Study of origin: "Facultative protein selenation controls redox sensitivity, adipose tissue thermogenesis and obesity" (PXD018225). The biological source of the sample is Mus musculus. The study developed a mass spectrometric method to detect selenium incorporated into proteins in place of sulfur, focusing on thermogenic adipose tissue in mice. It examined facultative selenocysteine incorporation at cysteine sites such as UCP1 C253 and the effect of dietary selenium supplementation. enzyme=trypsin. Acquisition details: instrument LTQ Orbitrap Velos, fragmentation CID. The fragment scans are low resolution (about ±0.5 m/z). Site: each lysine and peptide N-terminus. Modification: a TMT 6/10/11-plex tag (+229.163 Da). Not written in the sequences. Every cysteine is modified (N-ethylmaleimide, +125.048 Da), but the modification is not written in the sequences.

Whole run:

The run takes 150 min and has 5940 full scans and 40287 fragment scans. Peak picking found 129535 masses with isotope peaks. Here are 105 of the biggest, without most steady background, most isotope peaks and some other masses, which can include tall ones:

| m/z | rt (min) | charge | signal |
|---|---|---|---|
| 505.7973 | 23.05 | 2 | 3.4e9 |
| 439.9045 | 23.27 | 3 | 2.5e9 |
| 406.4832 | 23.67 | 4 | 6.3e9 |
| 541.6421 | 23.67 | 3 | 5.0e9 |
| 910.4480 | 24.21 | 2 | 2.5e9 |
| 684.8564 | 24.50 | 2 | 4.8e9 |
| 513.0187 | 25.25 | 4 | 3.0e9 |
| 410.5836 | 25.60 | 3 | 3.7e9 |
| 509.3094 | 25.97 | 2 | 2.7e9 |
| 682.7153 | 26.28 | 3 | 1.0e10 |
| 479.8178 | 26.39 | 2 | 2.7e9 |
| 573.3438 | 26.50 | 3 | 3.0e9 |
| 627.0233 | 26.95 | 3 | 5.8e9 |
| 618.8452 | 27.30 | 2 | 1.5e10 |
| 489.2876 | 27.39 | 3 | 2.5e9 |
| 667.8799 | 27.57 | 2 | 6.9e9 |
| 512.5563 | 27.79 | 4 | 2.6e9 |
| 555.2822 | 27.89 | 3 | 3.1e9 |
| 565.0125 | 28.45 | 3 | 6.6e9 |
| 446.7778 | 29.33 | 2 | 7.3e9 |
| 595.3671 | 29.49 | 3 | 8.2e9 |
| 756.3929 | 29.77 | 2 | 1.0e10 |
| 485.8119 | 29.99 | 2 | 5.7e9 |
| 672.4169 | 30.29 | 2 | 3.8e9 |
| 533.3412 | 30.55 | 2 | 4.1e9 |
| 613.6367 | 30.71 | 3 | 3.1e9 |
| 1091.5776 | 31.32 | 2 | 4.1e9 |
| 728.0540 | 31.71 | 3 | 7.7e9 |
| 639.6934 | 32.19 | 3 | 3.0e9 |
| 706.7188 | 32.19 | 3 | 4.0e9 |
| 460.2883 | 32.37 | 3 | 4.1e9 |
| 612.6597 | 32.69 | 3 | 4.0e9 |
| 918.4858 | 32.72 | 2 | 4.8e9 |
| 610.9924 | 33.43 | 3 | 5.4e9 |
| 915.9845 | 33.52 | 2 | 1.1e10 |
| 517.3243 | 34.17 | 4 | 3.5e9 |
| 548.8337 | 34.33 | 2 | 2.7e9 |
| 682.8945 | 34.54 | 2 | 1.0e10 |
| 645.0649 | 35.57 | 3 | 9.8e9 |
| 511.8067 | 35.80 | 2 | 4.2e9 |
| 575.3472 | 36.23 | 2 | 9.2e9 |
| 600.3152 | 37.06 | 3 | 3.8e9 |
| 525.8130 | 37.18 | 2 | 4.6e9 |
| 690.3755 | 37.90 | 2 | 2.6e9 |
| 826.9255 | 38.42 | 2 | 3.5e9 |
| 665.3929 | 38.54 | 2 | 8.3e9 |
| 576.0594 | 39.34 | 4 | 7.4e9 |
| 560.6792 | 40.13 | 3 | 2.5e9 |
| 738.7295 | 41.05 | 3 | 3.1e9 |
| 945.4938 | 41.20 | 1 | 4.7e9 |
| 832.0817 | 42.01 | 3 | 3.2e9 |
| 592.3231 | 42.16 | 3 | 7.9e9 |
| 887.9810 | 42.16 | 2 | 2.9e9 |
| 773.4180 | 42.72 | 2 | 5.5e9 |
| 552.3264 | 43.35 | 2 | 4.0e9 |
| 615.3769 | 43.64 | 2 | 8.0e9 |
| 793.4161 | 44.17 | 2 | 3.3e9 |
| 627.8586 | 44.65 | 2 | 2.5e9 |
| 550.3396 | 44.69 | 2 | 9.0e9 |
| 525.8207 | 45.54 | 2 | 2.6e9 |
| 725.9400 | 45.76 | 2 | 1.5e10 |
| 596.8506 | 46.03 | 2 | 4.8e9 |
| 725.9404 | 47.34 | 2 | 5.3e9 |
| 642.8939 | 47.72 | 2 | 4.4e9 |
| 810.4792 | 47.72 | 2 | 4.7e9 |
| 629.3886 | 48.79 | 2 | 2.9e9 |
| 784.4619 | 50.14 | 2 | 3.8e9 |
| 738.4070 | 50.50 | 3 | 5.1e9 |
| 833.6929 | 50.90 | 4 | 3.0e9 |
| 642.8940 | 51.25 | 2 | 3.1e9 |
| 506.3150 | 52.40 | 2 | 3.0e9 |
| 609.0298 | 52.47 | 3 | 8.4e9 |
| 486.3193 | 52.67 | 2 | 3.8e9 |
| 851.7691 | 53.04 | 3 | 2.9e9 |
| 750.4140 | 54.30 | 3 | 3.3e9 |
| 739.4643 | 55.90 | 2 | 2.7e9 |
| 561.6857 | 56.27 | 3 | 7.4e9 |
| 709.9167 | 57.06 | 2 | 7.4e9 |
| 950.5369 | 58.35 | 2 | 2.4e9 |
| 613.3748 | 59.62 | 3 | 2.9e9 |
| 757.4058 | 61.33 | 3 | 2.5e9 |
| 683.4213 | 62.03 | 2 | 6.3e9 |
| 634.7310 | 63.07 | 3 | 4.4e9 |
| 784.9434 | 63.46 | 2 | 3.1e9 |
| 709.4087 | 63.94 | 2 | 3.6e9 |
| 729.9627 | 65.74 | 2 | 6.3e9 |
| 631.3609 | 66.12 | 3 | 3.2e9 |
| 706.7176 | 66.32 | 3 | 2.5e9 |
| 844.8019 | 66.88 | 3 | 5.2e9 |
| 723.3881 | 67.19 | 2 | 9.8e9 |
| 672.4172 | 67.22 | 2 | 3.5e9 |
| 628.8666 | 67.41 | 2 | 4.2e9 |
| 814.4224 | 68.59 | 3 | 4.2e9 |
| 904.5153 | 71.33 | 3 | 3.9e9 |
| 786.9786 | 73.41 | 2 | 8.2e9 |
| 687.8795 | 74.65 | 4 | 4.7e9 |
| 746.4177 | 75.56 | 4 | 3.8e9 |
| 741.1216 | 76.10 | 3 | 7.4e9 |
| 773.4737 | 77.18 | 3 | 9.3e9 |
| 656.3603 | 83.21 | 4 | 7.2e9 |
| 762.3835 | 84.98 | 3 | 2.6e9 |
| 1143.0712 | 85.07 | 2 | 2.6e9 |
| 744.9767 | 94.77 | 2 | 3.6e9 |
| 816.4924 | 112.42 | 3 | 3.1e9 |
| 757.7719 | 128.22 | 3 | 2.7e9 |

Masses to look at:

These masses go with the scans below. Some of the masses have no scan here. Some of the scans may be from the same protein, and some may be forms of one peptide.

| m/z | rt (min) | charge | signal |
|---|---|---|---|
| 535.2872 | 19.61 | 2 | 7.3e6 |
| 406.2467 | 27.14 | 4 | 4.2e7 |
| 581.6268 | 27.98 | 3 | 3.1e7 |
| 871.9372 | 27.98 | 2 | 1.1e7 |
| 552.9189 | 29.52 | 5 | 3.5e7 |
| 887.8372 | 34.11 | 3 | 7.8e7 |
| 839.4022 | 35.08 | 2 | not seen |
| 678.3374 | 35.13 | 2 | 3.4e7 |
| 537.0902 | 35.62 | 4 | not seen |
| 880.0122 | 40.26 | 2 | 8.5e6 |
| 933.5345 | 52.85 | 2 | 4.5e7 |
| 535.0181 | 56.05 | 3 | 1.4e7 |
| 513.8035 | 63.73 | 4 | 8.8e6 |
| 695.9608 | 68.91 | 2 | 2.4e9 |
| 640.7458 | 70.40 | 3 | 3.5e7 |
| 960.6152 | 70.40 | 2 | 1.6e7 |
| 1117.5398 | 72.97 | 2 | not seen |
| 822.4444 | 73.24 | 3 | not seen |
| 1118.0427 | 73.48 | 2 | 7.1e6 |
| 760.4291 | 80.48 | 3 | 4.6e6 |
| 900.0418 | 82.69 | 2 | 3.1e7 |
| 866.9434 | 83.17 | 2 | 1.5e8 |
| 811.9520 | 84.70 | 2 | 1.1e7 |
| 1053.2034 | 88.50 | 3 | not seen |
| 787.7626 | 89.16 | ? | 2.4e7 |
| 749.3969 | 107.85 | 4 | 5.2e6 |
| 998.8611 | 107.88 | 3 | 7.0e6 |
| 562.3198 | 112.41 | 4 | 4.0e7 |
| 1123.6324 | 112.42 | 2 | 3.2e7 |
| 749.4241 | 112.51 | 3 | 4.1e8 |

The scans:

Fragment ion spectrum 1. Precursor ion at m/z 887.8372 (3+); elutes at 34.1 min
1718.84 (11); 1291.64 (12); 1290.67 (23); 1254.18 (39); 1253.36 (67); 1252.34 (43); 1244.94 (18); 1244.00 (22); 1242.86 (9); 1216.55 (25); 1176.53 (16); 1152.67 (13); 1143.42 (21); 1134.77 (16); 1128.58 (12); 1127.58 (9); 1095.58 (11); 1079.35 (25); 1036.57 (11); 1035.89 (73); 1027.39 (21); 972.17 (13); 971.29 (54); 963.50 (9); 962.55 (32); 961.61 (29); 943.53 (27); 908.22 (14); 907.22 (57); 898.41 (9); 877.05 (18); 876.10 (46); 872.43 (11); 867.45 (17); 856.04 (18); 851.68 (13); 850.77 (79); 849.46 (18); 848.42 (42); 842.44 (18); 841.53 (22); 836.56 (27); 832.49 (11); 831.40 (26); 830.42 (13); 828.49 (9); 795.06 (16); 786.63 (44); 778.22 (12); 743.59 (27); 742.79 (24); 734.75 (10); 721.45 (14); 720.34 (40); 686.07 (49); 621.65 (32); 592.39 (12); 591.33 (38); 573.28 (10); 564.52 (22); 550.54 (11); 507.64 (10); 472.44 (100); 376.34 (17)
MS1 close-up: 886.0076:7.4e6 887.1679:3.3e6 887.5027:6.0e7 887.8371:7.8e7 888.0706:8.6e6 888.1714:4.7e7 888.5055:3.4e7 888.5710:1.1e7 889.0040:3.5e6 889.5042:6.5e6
Explained peaks: y1 +K (376.34); y3 +SQ (591.33); y4 +E (720.34); y5 +Q (848.42); y6 +L (961.61); y8 +SQ (1176.53); y9 +N (1290.67); y15++ (1095.58); b4 (828.49); b5 +D (943.53); b5++ (472.44); b7 +AL (1127.58); b7++ (564.52); b8++ +N (621.65); b9++ +E (686.07); b10++ +N (742.79); b11++ +S (786.63); b12++ +Q (850.77); b13++ +L (907.22); b14++ +Q (971.29); b15++ +E (1035.89); b16++ +S (1079.35); y3-H2O (573.28); y5-H2O (830.42); y5-NH3 (831.40); b12-H2O++ (841.53); b17++ or y16-H2O++ (1143.42); y3 iso1 (592.39); y4 iso1 (721.45); y5-NH3 iso1 (832.49); y5 iso1 (849.46); y9 iso1 (1291.64)
Proposed peptides:
#1 GAIKDALNENSQLQESQK at M+1	95%
Protein: Melanoma inhibitory activity protein 2 (Mia2, Q91ZV0)

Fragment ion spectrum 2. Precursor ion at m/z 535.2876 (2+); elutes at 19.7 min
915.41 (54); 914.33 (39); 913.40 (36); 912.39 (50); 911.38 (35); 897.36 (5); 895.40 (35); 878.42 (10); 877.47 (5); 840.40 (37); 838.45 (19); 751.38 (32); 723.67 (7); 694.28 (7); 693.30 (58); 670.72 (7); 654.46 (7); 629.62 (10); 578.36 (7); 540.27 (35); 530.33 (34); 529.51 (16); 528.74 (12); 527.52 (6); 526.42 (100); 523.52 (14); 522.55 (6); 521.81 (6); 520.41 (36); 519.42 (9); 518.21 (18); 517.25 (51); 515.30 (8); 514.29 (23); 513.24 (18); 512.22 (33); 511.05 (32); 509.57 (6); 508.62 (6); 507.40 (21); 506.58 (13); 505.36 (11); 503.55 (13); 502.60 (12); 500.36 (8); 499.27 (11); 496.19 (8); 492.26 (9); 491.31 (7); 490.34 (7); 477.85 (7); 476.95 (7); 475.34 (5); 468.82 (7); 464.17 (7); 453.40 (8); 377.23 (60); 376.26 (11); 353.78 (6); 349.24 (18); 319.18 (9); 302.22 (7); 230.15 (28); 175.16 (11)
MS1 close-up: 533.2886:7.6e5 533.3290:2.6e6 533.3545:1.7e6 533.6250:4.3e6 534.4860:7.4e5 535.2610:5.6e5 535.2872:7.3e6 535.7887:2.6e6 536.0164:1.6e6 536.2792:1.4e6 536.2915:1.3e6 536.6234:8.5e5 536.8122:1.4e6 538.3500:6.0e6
Explained peaks: y1 +R (175.16); y3 +SG (319.18); y5 +PN (530.33); y6 +Y (693.30); b1 +F (377.23); b2 +Y (540.27); b4 +PN (751.38); b5 +S (838.45); b6 +G (895.40); y3-NH3 (302.22); b6-H2O (877.47); b6-NH3 (878.42); a1 (349.24); a2 (512.22); prec-H2O++ (526.42); y6 iso1 (694.28)
Proposed peptides:
#1 FYPNSGR	98%
Protein: Melanoma inhibitory activity protein 2 (Mia2, Q91ZV0)

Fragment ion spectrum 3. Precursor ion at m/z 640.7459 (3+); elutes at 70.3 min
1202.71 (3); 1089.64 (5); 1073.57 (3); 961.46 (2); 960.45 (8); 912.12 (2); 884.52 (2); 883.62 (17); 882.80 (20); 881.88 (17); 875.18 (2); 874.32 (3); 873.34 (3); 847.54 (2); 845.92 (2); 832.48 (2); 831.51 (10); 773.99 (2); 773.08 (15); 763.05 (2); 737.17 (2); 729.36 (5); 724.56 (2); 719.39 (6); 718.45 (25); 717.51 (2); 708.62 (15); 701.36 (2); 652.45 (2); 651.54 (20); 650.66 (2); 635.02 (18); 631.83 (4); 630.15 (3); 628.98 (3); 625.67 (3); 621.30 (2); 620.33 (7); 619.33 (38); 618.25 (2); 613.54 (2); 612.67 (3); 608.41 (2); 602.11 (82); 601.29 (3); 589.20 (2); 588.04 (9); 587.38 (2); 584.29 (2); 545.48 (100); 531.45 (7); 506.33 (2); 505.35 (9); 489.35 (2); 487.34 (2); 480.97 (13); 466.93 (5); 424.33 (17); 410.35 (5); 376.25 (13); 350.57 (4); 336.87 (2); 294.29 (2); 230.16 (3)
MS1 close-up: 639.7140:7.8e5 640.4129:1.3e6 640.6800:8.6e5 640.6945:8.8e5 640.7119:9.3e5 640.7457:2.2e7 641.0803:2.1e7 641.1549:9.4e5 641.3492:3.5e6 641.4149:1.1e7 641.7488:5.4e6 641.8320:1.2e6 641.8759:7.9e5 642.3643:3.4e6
Explained peaks: y1 +K (376.25); y2 +E (505.35); y3 +N (619.33); y4 +V (718.45); y5 +I (831.51); y6 +E (960.45); y7 +L (1073.57); b1 +K (587.38); b1++ (294.29); b3 +LF (847.54); b3++ (424.33); b5 +LE (1089.64); b5++ (545.48); b6++ +I (602.11); b7++ +V (651.54); b8++ +N (708.62); b9++ +E (773.08); y2-H2O (487.34); y3-H2O (601.29); y6++ or b4++ (480.97); prec-H2O+++ (635.02); y2 iso1 (506.33); y3 iso1 (620.33); y4 iso1 (719.39); y5 iso1 (832.48); y6 iso1 (961.46)
Proposed peptides:
#1 KLFLEIVNEK	99%
Protein: Monoacylglycerol lipase ABHD6 (Abhd6, Q8R2Y0)

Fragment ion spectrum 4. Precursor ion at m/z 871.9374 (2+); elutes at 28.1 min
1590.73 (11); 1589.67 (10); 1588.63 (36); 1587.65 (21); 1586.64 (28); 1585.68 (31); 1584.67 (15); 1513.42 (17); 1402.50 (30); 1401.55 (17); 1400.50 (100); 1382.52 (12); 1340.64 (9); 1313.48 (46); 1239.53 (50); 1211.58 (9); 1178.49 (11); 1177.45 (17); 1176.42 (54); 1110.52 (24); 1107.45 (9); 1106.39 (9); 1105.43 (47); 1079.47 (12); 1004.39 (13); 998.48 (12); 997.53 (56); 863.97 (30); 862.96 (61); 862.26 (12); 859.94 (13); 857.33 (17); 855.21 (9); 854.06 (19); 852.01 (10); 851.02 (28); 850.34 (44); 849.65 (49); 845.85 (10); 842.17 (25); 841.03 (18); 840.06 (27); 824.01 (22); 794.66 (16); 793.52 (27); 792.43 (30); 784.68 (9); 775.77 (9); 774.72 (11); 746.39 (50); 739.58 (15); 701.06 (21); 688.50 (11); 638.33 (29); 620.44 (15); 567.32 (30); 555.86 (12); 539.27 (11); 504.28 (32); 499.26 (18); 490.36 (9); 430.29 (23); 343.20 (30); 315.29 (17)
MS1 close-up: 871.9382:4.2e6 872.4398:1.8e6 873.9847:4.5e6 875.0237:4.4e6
Explained peaks: y3 +TCR (504.28); y5 +LE (746.39); y7 +EE (1004.39); y8 +T (1105.43); y9 +A (1176.42); y10 +H (1313.48); y11 +S (1400.50); b1 +I (343.20); b2 +S (430.29); b3 +H (567.32); b4 +A (638.33); b7 +TEE (997.53); b7++ (499.26); b8 +L (1110.52); b8++ (555.86); b9 +E (1239.53); b10 +T (1340.64); y6-H2O (857.33); y11-H2O (1382.52); b6-H2O (850.34); a1 (315.29); a3 (539.27); a9 (1211.58); b9++ or b4-H2O (620.44); prec-H2O++ (862.96); b7 iso1 (998.48); y8 iso1 (1106.39); y9 iso1 (1177.45); y11 iso1 (1401.55)
Proposed peptides:
#1 ISHATEELETCR	99%
Protein: Melanoma inhibitory activity protein 2 (Mia2, Q91ZV0)

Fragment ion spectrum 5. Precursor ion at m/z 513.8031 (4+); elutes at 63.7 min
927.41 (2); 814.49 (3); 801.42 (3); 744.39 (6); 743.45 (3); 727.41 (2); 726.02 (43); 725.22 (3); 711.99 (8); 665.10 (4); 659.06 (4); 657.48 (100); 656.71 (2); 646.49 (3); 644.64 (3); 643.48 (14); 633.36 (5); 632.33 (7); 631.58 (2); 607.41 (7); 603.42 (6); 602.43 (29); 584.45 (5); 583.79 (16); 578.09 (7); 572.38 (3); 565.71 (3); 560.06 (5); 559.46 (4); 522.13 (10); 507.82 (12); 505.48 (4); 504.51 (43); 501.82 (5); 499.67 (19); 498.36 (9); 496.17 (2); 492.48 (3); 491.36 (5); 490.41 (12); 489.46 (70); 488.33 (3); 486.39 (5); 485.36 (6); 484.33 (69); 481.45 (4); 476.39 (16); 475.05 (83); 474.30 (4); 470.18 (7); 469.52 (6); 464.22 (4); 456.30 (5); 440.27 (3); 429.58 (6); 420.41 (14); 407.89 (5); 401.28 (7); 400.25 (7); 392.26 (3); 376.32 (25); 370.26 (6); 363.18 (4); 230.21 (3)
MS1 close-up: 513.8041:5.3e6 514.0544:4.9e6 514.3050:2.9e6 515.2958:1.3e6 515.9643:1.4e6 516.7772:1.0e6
Explained peaks: y1 +K (376.32); y2 +L (489.46); y3 +L (602.43); y7++ (607.41); b5++ (420.41); b7++ +VC (583.79); b8++ +F (657.48); b9++ +H (726.02); b9+++ (484.33); b10+++ +L (522.13); y2 iso1 (490.41); y3 iso1 (603.42)
Proposed peptides:
#1 RPLQDVCFHLLK	99%
Protein: Nuclear pore complex protein Nup98-Nup96 (Nup98, Q6PFD9)

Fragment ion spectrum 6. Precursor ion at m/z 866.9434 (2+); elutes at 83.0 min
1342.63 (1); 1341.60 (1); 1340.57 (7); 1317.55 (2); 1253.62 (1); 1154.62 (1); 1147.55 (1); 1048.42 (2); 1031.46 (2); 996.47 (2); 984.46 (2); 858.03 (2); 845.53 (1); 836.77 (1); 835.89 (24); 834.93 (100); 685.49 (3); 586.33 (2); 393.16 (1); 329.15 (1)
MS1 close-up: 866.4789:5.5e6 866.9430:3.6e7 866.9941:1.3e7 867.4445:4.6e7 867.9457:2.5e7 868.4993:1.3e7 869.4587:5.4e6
Explained peaks: y3 +M[+15.9949]AR (393.16); b3 +WGL (586.33); b4 +V (685.49); b6 +CA (984.46); b8 +GL (1154.62); b10 +AD (1340.57); b10 iso1 (1341.60)
Proposed peptides:
#1 WGLVCAGLADM[+15.9949]AR	90%
Protein: Mitochondrial pyruvate carrier 2 (Mpc2, Q9D023)

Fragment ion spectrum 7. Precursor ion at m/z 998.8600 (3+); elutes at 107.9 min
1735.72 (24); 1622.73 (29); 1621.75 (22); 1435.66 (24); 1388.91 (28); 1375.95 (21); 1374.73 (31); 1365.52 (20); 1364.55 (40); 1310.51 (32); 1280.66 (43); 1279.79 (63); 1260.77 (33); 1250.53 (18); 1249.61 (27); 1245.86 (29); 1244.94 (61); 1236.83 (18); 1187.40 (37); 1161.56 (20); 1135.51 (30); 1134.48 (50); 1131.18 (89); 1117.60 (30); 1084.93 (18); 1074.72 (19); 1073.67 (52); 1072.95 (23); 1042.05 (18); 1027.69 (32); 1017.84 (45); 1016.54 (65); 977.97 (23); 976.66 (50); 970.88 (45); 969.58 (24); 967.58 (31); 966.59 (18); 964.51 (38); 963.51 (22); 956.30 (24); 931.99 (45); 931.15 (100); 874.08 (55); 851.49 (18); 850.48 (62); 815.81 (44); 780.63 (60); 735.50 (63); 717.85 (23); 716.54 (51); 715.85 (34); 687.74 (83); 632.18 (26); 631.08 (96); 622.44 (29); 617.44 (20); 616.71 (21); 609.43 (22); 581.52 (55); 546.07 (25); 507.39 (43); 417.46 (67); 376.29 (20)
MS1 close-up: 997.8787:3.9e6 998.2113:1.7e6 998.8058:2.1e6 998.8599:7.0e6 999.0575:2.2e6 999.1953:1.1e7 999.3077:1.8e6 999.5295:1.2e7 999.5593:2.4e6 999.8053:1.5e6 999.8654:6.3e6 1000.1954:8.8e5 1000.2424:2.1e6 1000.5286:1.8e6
Explained peaks: y1 +K (376.29); y2 +M (507.39); y3 +D (622.44); y4 +L (735.50); y5 +D (850.48); y6 +L (963.51); y8 +GN (1134.48); y9 +D (1249.61); y10 +D (1364.55); y11 +A (1435.66); y13 +GE (1621.75); b3++ +MKD (417.46); b5++ +WA (546.07); b6 +A (1161.56); b6++ (581.52); b7 +V (1260.77); b7++ (631.08); b8++ +L (687.74); b9++ +G (715.85); b10++ +E (780.63); b11++ +A (815.81); b13++ +DD (931.15); b15++ +GN (1016.54); b18++ +LDL (1187.40); b19++ +D (1244.94); b20++ +M (1310.51); y5 iso1 (851.49); y8 iso1 (1135.51); y9 iso1 (1250.53); y10 iso1 (1365.52)
Proposed peptides:
#1 MKDWAAVLGEADDGNLDLDMK	99%
Protein: Melanoma inhibitory activity protein 2 (Mia2, Q91ZV0)

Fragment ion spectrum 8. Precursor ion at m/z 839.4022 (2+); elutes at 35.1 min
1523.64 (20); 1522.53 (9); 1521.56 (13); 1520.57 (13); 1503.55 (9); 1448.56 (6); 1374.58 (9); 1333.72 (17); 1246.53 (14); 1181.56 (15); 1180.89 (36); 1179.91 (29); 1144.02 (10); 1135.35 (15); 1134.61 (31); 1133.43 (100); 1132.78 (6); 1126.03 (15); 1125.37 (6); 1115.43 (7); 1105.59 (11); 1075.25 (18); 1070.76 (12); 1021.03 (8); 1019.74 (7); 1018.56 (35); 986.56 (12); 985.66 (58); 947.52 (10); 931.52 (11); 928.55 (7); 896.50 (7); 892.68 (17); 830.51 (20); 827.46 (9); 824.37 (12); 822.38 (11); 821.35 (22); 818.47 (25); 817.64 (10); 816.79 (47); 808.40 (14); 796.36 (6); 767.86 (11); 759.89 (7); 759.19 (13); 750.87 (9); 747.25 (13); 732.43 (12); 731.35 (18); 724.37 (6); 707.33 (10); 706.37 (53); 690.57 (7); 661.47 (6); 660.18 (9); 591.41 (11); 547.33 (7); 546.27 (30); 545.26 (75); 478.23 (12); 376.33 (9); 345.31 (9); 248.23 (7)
Explained peaks: y6 (747.25); y8 +SL (947.52); y9 +A (1018.56); y10 +S (1105.59); y11 +C (1333.72); b1 +D (345.31); b4 +CSA (731.35); b5 +S (818.47); b6 +L (931.52); b8 +SD (1133.43); b9 +L (1246.53); b10 +Q (1374.58); b11 +E (1503.55); b8-H2O (1115.43); y4 or a2 (545.26); b3 or y5 (660.18); prec-H2O++ (830.51); y9 iso1 (1019.74); b8 iso1 (1134.61)
Proposed peptides:
#1 DCSASLSDLQER	99%
Protein: Nesprin-2 (Syne2, Q6ZWQ0)

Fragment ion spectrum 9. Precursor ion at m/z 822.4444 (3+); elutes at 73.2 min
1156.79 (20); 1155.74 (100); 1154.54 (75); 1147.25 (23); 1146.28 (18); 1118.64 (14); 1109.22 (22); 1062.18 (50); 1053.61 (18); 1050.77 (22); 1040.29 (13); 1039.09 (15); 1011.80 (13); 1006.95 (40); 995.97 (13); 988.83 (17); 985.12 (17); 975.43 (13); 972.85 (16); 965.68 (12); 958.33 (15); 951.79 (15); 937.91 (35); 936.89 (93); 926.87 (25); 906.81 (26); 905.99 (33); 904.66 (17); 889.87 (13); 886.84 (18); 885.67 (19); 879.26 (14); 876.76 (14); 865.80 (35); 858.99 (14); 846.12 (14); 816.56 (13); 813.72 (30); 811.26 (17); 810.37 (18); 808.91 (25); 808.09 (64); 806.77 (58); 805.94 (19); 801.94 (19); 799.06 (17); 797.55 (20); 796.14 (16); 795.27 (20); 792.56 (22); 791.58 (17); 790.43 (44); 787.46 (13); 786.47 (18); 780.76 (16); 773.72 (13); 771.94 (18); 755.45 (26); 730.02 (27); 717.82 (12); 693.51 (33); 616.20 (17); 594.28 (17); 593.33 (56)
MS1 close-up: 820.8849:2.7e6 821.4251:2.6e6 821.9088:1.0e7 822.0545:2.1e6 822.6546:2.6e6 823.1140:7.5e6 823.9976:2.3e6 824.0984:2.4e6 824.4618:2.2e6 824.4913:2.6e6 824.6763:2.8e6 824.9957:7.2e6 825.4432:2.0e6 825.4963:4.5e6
Explained peaks: y5 (593.33); y7 +SD (795.27); y13++ (889.87); y15++ +NE (1011.80); y16++ +T (1062.18); b8++ (730.02); b9++ +I (786.47); b12++ +VSD (936.89); b16++ (1146.28); prec-H2O+++ (816.56); y5 iso1 (594.28)
Proposed peptides:
#1 ITNEKGECIVSDFTIGR	98%
Protein: Nuclear pore complex protein Nup98-Nup96 (Nup98, Q6PFD9)

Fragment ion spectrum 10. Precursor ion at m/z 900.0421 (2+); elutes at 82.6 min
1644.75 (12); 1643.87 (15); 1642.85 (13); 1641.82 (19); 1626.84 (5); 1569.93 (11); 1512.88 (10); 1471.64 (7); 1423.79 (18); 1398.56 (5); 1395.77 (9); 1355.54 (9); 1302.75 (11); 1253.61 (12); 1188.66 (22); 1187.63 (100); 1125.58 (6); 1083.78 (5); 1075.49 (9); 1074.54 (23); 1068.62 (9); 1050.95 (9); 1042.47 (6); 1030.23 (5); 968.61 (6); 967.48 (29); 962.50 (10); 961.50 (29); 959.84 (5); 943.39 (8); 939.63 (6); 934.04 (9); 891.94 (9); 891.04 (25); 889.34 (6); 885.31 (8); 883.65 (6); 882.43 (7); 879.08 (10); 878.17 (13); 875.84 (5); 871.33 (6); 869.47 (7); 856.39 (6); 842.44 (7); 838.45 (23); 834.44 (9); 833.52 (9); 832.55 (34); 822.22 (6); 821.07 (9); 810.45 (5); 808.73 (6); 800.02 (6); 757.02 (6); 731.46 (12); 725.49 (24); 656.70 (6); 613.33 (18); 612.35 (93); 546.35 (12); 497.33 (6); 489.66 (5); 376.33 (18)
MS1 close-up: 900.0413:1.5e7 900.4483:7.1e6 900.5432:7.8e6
Explained peaks: y1 +K (376.33); y3 +GL (546.35); y5 +GQ (731.46); y6 +T (832.55); y7 +E (961.50); y8 +I (1074.54); y9 +L (1187.63); y10 +D (1302.75); y12 +PL (1512.88); y12++ (757.02); b3 +GPL (497.33); b4 +D (612.35); b5 +L (725.49); b6 +I (838.45); b7 +E (967.48); b8 +T (1068.62); b9 +G (1125.58); b10 +Q (1253.61); b12 +GL (1423.79); a6 (810.45); a7 (939.63); a12 (1395.77); prec-H2O++ (891.04); b4 iso1 (613.33); y6 iso1 (833.52); y7 iso1 (962.50); b7 iso1 (968.61); y8 iso1 (1075.49); y9 iso1 (1188.66)
Proposed peptides:
#1 GPLDLIETGQGLK	99%
Protein: Pleckstrin homology-like domain family B member 1 (Phldb1, Q6PDH0)

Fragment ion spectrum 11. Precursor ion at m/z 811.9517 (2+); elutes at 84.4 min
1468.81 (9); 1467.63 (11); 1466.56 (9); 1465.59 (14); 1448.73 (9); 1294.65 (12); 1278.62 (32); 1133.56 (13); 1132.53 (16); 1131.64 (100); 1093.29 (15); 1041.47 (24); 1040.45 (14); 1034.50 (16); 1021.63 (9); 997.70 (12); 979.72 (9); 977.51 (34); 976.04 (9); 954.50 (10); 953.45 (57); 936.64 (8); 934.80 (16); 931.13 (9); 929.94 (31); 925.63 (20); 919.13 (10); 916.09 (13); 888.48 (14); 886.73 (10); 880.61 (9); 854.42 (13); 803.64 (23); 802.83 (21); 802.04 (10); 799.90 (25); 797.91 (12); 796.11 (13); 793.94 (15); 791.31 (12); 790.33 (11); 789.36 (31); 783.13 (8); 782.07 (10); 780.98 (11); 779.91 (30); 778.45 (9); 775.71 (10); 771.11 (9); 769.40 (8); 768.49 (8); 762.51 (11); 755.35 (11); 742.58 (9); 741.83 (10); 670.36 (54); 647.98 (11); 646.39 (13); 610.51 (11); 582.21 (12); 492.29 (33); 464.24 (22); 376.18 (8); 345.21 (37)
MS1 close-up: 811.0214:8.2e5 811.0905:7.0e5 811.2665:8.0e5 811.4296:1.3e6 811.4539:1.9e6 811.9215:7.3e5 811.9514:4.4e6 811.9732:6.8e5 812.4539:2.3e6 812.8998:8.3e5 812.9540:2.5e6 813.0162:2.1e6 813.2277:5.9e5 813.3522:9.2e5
Explained peaks: y6 (670.36); y8 +PL (880.61); y9 +P (977.51); y10 +G (1034.50); y11 +P (1131.64); y12 +F (1278.62); b1 +D (345.21); b2 +F (492.29); b4 +PG (646.39); b7 +PPL (953.45); b10 +PPF (1294.65); b12 +PG (1448.73); a2 (464.24); prec-H2O++ (802.83); b7 iso1 (954.50); y11 iso1 (1132.53)
Proposed peptides:
#1 DFPGPPLPPFPGR	99%
Protein: Melanoma inhibitory activity protein 2 (Mia2, Q91ZV0)

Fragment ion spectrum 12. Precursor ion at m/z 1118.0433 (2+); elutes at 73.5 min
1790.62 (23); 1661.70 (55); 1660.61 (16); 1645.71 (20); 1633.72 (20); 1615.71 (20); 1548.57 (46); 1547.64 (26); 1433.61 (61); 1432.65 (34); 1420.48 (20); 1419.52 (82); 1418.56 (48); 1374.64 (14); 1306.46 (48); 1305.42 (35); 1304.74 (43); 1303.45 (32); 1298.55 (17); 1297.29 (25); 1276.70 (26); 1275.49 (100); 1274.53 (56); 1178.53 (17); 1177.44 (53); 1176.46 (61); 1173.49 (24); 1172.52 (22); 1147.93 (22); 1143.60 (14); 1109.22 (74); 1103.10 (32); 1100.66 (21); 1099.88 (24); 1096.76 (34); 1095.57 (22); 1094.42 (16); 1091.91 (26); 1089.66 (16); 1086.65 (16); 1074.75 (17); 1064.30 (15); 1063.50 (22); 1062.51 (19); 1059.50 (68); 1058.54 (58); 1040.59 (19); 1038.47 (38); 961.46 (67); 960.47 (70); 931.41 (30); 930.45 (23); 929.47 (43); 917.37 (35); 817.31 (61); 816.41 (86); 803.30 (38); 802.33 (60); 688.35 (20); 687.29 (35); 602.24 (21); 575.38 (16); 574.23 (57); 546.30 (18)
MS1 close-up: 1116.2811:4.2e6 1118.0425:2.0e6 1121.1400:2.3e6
Explained peaks: y4 (602.24); y6 +SI (802.33); y7 +E (931.41); y8 +M (1062.51); y9 +N (1176.46); y10 +E (1305.42); y11 +L (1418.56); y12 +E (1547.64); y13 +L (1660.61); b3 +SQE (574.23); b4 +L (687.29); b5 +E (816.41); b6 +L (929.47); b7 +E (1058.54); b8 +N (1172.52); b9 +M (1303.45); b10 +E (1432.65); b7-H2O (1040.59); b12-NH3 (1615.71); a3 (546.30); b3 iso1 (575.38); b4 iso1 (688.35); y6 iso1 (803.30); b6 iso1 (930.45); y9 iso1 (1177.44)
Proposed peptides:
#1 SQELELENMESICQAR at M+1	90%
#2 SQELELEN[+0.9840]MESICQAR	5%
Protein: Nesprin-2 (Syne2, Q6ZWQ0)

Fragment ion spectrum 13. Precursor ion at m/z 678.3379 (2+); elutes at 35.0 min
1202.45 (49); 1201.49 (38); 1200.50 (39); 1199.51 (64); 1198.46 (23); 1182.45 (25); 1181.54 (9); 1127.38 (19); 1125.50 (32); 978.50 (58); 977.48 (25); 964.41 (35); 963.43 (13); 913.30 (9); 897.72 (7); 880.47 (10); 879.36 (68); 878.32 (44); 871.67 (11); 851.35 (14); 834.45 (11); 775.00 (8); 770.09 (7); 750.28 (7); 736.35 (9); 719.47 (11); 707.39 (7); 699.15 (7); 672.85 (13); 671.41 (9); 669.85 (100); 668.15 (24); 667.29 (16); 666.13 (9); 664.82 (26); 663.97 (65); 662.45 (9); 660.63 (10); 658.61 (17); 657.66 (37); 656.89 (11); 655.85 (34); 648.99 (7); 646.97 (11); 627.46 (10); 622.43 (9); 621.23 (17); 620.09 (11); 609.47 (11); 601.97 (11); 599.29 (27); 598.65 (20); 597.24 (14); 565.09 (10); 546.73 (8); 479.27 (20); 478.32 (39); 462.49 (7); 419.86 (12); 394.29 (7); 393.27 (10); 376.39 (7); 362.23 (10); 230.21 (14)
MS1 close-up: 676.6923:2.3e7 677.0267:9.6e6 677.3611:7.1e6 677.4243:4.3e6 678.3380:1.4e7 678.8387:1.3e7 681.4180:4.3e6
Explained peaks: y4 (478.32); y7 +CQE (963.43); b1 +Y (393.27); b2 +C (621.23); b4 +QE (878.32); b5 +V (977.48); b7 +FG (1181.54); y3-NH3 (362.23)
Proposed peptides:
#1 YCQEVFGR	95%
Protein: Nesprin-2 (Syne2, Q6ZWQ0) (or a close relative)

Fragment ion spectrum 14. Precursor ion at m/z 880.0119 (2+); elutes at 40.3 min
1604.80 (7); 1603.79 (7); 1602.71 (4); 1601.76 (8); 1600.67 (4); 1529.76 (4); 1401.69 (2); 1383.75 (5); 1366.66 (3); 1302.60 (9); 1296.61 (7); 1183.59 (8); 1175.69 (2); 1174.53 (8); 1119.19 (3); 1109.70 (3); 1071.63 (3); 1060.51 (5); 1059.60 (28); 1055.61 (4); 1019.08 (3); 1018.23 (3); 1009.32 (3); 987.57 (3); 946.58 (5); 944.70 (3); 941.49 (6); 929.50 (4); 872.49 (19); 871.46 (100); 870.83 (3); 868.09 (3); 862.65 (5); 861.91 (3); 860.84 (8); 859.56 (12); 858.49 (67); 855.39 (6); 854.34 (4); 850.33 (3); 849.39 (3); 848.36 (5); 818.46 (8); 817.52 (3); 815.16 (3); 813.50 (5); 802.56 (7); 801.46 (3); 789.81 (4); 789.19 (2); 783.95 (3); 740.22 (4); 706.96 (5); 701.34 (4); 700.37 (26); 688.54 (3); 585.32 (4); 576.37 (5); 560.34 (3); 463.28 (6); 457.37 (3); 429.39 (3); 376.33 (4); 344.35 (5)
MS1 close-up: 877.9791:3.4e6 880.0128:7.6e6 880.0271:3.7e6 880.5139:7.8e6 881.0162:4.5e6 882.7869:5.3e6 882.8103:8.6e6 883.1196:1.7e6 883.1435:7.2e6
Explained peaks: y1 +K (376.33); y2 +S (463.28); y3 +I (576.37); y5 +NQ (818.46); y6 +Q (946.58); y7 +L (1059.60); y8 +D (1174.53); y9 +Q (1302.60); b2 +NI (457.37); b3 +Q (585.32); b4 +D (700.37); b5 +L (813.50); b6 +Q (941.49); b7 +N (1055.61); b8 +Q (1183.59); b9 +I (1296.61); b10 +S (1383.75); y5-NH3 (801.46); y6-NH3 (929.50); b10-NH3 (1366.66); a2 (429.39); prec-H2O++ (871.46); b4 iso1 (701.34); y7 iso1 (1060.51); y8 iso1 (1175.69)
Proposed peptides:
#1 NIQDLQNQISK	99%
Protein: Nesprin-2 (Syne2, Q6ZWQ0)

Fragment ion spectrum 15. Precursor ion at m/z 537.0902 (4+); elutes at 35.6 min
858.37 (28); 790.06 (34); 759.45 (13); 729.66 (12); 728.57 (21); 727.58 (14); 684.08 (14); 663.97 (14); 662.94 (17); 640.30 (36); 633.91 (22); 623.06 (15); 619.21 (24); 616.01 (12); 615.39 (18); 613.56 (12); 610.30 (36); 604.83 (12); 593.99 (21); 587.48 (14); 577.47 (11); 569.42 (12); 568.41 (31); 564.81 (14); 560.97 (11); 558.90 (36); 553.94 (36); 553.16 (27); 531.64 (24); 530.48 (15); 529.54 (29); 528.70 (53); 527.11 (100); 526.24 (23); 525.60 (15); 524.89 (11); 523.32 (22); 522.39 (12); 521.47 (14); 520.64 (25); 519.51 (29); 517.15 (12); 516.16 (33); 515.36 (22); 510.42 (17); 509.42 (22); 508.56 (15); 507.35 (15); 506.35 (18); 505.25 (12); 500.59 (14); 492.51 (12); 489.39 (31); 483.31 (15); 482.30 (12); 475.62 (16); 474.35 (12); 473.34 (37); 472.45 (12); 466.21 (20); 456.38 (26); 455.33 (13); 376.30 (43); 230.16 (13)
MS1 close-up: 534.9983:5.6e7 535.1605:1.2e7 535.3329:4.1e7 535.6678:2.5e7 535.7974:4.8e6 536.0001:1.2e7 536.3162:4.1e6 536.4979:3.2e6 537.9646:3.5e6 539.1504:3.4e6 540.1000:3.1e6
Explained peaks: y1 +K (376.30); y2 +P (473.34); y4++ +KF (489.39); y5++ +E (553.94); b2 +II (456.38); y2-H2O (455.33); y2 iso1 (474.35)
Proposed peptides:
#1 IIAIDINGEKFPK	95%
Protein: All-trans-retinol dehydrogenase [NAD(+)] ADH4 (Adh4, Q9QYY9)

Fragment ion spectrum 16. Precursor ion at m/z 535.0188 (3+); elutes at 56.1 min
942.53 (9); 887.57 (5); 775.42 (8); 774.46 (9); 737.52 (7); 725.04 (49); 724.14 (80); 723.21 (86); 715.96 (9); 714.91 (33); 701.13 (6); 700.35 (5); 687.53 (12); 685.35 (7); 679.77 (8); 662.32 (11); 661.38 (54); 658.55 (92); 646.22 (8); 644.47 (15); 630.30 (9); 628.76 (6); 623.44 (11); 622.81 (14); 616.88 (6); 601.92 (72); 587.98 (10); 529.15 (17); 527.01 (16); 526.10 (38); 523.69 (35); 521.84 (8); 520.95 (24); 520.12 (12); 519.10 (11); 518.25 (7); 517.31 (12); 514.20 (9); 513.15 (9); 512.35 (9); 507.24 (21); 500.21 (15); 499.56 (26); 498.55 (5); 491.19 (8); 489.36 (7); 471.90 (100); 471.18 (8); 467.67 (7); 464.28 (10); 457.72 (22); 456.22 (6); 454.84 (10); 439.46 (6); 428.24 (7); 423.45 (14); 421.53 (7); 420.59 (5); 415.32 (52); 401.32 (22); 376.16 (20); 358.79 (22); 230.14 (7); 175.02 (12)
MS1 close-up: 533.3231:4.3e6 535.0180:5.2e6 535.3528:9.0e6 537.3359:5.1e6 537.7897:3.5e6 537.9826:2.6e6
Explained peaks: y1 +R (175.02); y3 +LL (401.32); y5 +PY (661.38); y6 +I (774.46); y7 +I (887.57); y8++ +K (622.81); b2++ +EK (358.79); b3++ +I (415.32); b4 +I (942.53); b4++ (471.90); b6++ +PY (601.92); b7++ +L (658.55); b8++ +L (714.91); prec-H2O+++ (529.15); y5 iso1 (662.32)
Proposed peptides:
#1 EKIIPYLLR	99%
Protein: Calcium-independent phospholipase A2-gamma (Pnpla8, Q8K1N1)

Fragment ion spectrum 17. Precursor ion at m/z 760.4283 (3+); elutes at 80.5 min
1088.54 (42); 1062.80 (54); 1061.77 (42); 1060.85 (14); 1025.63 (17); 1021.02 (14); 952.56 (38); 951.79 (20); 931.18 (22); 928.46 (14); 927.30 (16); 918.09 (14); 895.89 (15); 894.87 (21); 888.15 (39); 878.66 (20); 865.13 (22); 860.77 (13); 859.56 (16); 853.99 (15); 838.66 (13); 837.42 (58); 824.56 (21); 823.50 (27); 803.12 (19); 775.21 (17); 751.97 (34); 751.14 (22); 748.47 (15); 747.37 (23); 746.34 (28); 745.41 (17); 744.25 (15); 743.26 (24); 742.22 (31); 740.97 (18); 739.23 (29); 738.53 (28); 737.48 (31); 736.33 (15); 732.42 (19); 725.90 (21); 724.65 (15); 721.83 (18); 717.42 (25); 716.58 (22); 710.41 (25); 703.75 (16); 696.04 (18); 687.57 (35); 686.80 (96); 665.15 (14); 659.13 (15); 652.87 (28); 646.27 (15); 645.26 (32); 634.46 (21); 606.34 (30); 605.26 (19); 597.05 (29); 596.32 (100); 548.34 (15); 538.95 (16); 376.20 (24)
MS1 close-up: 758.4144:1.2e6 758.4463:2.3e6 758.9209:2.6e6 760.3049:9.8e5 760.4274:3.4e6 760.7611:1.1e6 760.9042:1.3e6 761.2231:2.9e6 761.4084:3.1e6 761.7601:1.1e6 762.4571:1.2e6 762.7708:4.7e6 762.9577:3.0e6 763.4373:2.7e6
Explained peaks: y1 +K (376.20); y3 +EE (634.46); y6 +CLI (1088.54); y8++ +ID (659.13); y9++ +K (837.42); y10++ +D (894.87); b3 +FND (606.34); b5++ +KI (538.95); b6++ +D (596.32); b7++ +C (710.41); b9++ +LI (823.50); b10++ +E (888.15)
Proposed peptides:
#1 FNDKIDCLIEEK	99%
Protein: Transcription termination factor 1a, mitochondrial (Mterf1a, Q8CHZ9) (or a close relative)

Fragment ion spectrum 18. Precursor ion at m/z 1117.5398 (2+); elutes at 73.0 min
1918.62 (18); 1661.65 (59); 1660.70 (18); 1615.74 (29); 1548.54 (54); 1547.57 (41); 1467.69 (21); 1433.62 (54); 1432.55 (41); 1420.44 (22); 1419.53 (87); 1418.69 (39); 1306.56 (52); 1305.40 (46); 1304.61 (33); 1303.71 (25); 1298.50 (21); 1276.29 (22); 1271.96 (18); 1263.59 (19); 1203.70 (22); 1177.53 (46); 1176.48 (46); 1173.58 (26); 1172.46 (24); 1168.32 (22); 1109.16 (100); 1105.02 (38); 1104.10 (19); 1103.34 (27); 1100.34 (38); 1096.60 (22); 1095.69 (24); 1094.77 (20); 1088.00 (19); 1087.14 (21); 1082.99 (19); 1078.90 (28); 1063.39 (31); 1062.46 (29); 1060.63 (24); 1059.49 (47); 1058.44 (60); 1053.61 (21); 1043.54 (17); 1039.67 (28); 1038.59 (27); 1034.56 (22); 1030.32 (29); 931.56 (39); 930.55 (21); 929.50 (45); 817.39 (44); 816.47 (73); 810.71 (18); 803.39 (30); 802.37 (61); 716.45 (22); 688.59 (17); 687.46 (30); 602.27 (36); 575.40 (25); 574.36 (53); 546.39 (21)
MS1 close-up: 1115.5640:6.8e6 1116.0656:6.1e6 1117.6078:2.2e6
Explained peaks: y4 (602.27); y6 +SI (802.37); y7 +E (931.56); y8 +M (1062.46); y9 +N (1176.48); y10 +E (1305.40); y11 +L (1418.69); y12 +E (1547.57); y13 +L (1660.70); b3 +SQE (574.36); b4 +L (687.46); b5 +E (816.47); b6 +L (929.50); b7 +E (1058.44); b8 +N (1172.46); b9 +M (1303.71); b10 +E (1432.55); b12-NH3 (1615.74); a3 (546.39); b3 iso1 (575.40); b4 iso1 (688.59); y6 iso1 (803.39); b5 iso1 (817.39); b6 iso1 (930.55); b7 iso1 (1059.49)
Proposed peptides:
#1 SQELELENMESICQAR	99%
Protein: Nesprin-2 (Syne2, Q6ZWQ0)

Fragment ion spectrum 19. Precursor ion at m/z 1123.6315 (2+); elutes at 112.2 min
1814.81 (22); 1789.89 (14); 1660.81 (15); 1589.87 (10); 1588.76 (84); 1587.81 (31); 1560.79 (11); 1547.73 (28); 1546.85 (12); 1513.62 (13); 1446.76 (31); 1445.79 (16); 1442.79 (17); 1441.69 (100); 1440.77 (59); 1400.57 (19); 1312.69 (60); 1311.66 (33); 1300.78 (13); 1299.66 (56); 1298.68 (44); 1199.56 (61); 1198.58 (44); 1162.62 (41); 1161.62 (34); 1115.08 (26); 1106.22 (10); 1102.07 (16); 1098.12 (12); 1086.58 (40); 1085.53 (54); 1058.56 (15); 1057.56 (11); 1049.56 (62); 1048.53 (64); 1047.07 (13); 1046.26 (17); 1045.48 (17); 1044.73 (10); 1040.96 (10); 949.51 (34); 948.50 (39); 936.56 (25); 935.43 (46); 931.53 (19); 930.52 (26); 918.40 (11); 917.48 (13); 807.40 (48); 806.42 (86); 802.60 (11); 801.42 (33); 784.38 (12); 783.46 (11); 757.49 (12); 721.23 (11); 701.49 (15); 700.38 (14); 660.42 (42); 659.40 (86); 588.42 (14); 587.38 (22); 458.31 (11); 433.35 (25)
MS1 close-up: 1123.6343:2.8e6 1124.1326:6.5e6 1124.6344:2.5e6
Explained peaks: y2 +GK (433.35); y4 +PE (659.40); y5 +F (806.42); y6 +E (935.43); y7 +L (1048.53); y8 +L (1161.62); y9 +H (1298.68); y10 +F (1445.79); y11 +T (1546.85); b2 +VE (458.31); b3 +E (587.38); b4 +L (700.38); b5 +T (801.42); b6 +F (948.50); b7 +H (1085.53); b8 +L (1198.58); b9 +L (1311.66); b10 +E (1440.77); b11 +F (1587.81); y6-H2O (917.48); b5-H2O (783.46); b5-NH3 (784.38); b6-H2O (930.52); a7 (1057.56); y4 iso1 (660.42); b5 iso1 (802.60); y5 iso1 (807.40); b6-H2O iso1 (931.53); y6 iso1 (936.56); b7 iso1 (1086.58)
Proposed peptides:
#1 VEELTFHLLEFPEGK	99%
Protein: Calcium-independent phospholipase A2-gamma (Pnpla8, Q8K1N1)

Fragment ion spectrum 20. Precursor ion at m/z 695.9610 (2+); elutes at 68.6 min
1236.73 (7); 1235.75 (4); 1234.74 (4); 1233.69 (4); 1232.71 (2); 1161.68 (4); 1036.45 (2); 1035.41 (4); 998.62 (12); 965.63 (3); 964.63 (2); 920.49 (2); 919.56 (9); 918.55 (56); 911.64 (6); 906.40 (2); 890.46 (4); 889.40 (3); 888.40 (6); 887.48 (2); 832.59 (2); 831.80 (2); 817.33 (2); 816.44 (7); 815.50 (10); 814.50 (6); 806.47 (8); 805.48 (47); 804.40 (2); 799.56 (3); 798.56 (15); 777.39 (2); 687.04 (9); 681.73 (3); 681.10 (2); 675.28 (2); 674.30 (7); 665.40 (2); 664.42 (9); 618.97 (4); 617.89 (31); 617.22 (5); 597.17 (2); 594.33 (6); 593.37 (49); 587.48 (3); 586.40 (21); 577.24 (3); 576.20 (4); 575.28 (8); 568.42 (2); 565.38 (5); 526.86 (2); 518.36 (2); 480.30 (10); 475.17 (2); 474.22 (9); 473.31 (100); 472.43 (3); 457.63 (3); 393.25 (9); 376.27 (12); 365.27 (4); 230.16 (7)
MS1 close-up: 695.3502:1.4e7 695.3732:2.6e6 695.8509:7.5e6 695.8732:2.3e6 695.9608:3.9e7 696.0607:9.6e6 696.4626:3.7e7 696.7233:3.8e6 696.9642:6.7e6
Explained peaks: y1 +K (376.27); y2 +P (473.31); y3 +I (586.40); y5 +VI (798.56); y6 +L (911.64); y7 +S (998.62); b1 +Y (393.25); b2 +S (480.30); b3 +L (593.37); b5 +VI (805.48); b6 +I (918.55); y3-H2O (568.42); b3-H2O (575.28); b4-H2O (674.30); a1 (365.27); a3 (565.38); a4 (664.42); prec-H2O++ (687.04); y2 iso1 (474.22); b3-H2O iso1 (576.20); y3 iso1 (587.48); b3 iso1 (594.33); b4-H2O iso1 (675.28); y5 iso1 (799.56); b5 iso1 (806.47); b6 iso1 (919.56)
Proposed peptides:
#1 YSLVIIPK	99%
Protein: Mitochondrial pyruvate carrier 2 (Mpc2, Q9D023)

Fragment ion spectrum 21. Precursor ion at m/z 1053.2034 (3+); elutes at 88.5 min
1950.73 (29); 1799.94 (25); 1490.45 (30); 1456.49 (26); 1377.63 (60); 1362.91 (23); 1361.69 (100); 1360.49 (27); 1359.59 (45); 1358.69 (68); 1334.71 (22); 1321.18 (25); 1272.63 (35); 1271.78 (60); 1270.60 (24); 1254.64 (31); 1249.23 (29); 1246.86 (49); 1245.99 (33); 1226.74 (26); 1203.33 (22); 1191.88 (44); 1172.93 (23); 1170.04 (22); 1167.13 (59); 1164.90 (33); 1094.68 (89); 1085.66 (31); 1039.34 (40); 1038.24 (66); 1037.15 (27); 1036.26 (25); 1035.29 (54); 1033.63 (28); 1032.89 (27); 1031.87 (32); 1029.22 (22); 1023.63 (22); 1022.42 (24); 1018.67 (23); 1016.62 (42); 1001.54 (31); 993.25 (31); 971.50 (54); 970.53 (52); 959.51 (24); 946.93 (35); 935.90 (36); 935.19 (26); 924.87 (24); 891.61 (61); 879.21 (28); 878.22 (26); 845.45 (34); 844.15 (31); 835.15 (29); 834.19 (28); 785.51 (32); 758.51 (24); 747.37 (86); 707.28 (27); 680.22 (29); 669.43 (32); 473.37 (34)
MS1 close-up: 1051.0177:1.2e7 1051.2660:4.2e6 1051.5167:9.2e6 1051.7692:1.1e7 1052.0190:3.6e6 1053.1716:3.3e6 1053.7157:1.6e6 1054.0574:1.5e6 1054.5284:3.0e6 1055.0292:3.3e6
Explained peaks: y6 (707.28); y12 (1358.69); y12++ (680.22); b5 (785.51); b14++ (844.15); b15 +I (1799.94); b20++ (1170.04); b22++ +IG (1254.64); b14-H2O++ (835.15); b15-H2O++ (891.61); a10 (1270.60); y12 iso1 (1359.59)
Proposed peptides:
#1 SIQNIPEGTETGETIPALQEIGSMQER	60%
Protein: Nesprin-2 (Syne2, Q6ZWQ0), if the peptide is right

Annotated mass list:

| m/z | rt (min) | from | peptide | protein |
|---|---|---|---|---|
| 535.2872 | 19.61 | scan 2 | FYPNSGR | Mia2 |
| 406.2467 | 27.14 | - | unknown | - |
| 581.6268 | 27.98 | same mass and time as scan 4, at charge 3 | ISHATEELETCR | Mia2 |
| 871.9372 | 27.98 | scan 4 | ISHATEELETCR | Mia2 |
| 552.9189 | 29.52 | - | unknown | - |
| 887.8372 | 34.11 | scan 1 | GAIKDALNENSQLQESQK at M+1 | Mia2 |
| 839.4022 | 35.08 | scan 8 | DCSASLSDLQER | Syne2 |
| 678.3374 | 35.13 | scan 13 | YCQEVFGR | Syne2 (or a close relative) |
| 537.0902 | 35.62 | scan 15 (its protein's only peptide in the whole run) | IIAIDINGEKFPK | Adh4 (rests on one peptide) |
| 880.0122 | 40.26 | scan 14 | NIQDLQNQISK | Syne2 |
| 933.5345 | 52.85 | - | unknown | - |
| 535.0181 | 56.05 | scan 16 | EKIIPYLLR | Pnpla8 |
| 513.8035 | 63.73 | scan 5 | RPLQDVCFHLLK | Nup98 |
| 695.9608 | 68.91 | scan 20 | YSLVIIPK | Mpc2 |
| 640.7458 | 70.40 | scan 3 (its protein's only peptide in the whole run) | KLFLEIVNEK | Abhd6 (rests on one peptide) |
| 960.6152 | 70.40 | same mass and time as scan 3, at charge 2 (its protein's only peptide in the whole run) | KLFLEIVNEK | Abhd6 (rests on one peptide) |
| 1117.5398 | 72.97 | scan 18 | SQELELENMESICQAR | Syne2 |
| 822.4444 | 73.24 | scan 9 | ITNEKGECIVSDFTIGR | Nup98 |
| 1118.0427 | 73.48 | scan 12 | SQELELENMESICQAR at M+1 | Syne2 |
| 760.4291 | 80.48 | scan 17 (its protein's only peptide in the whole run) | FNDKIDCLIEEK | Mterf1a (or a close relative) (rests on one peptide) |
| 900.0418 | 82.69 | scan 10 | GPLDLIETGQGLK | Phldb1 |
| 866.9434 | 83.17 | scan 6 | WGLVCAGLADM[+15.9949]AR | Mpc2 |
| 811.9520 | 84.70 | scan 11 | DFPGPPLPPFPGR | Mia2 |
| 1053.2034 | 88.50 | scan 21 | SIQNIPEGTETGETIPALQEIGSMQER (uncertain) | Syne2, if the peptide is right |
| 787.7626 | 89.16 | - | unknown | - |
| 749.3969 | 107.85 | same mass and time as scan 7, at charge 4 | MKDWAAVLGEADDGNLDLDMK | Mia2 |
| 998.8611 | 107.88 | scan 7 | MKDWAAVLGEADDGNLDLDMK | Mia2 |
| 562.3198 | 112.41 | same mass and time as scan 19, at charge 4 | VEELTFHLLEFPEGK | Pnpla8 |
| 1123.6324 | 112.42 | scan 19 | VEELTFHLLEFPEGK | Pnpla8 |
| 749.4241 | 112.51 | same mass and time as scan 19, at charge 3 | VEELTFHLLEFPEGK | Pnpla8 |

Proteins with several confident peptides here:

- Scans 1, 2, 4, 7 and 11: 5 peptides of Melanoma inhibitory activity protein 2 (Mia2, Q91ZV0). These scans cover residues 803-820, 871-891, 1016-1027, 1220-1226 and 1332-1344 of its 1396 residues.
- Scans 5 and 9: 2 peptides of Nuclear pore complex protein Nup98-Nup96 (Nup98, Q6PFD9). These scans cover residues 753-769 and 1485-1496 of its 1816 residues.
- Scans 6 and 20: 2 peptides of Mitochondrial pyruvate carrier 2 (Mpc2, Q9D023). These scans cover residues 50-62 and 85-92 of its 127 residues.
- Scans 8, 12, 13, 14 and 18: 4 peptides of Nesprin-2 (Syne2, Q6ZWQ0). These scans cover residues 1106-1117, 1432-1442, 1909-1924 and 6319-6326 of its 6874 residues. 1 of the peptides could also come from a close relative. Scan 21 may belong here too.
- Scans 16 and 19: 2 peptides of Calcium-independent phospholipase A2-gamma (Pnpla8, Q8K1N1). These scans cover residues 377-391 and 397-405 of its 776 residues.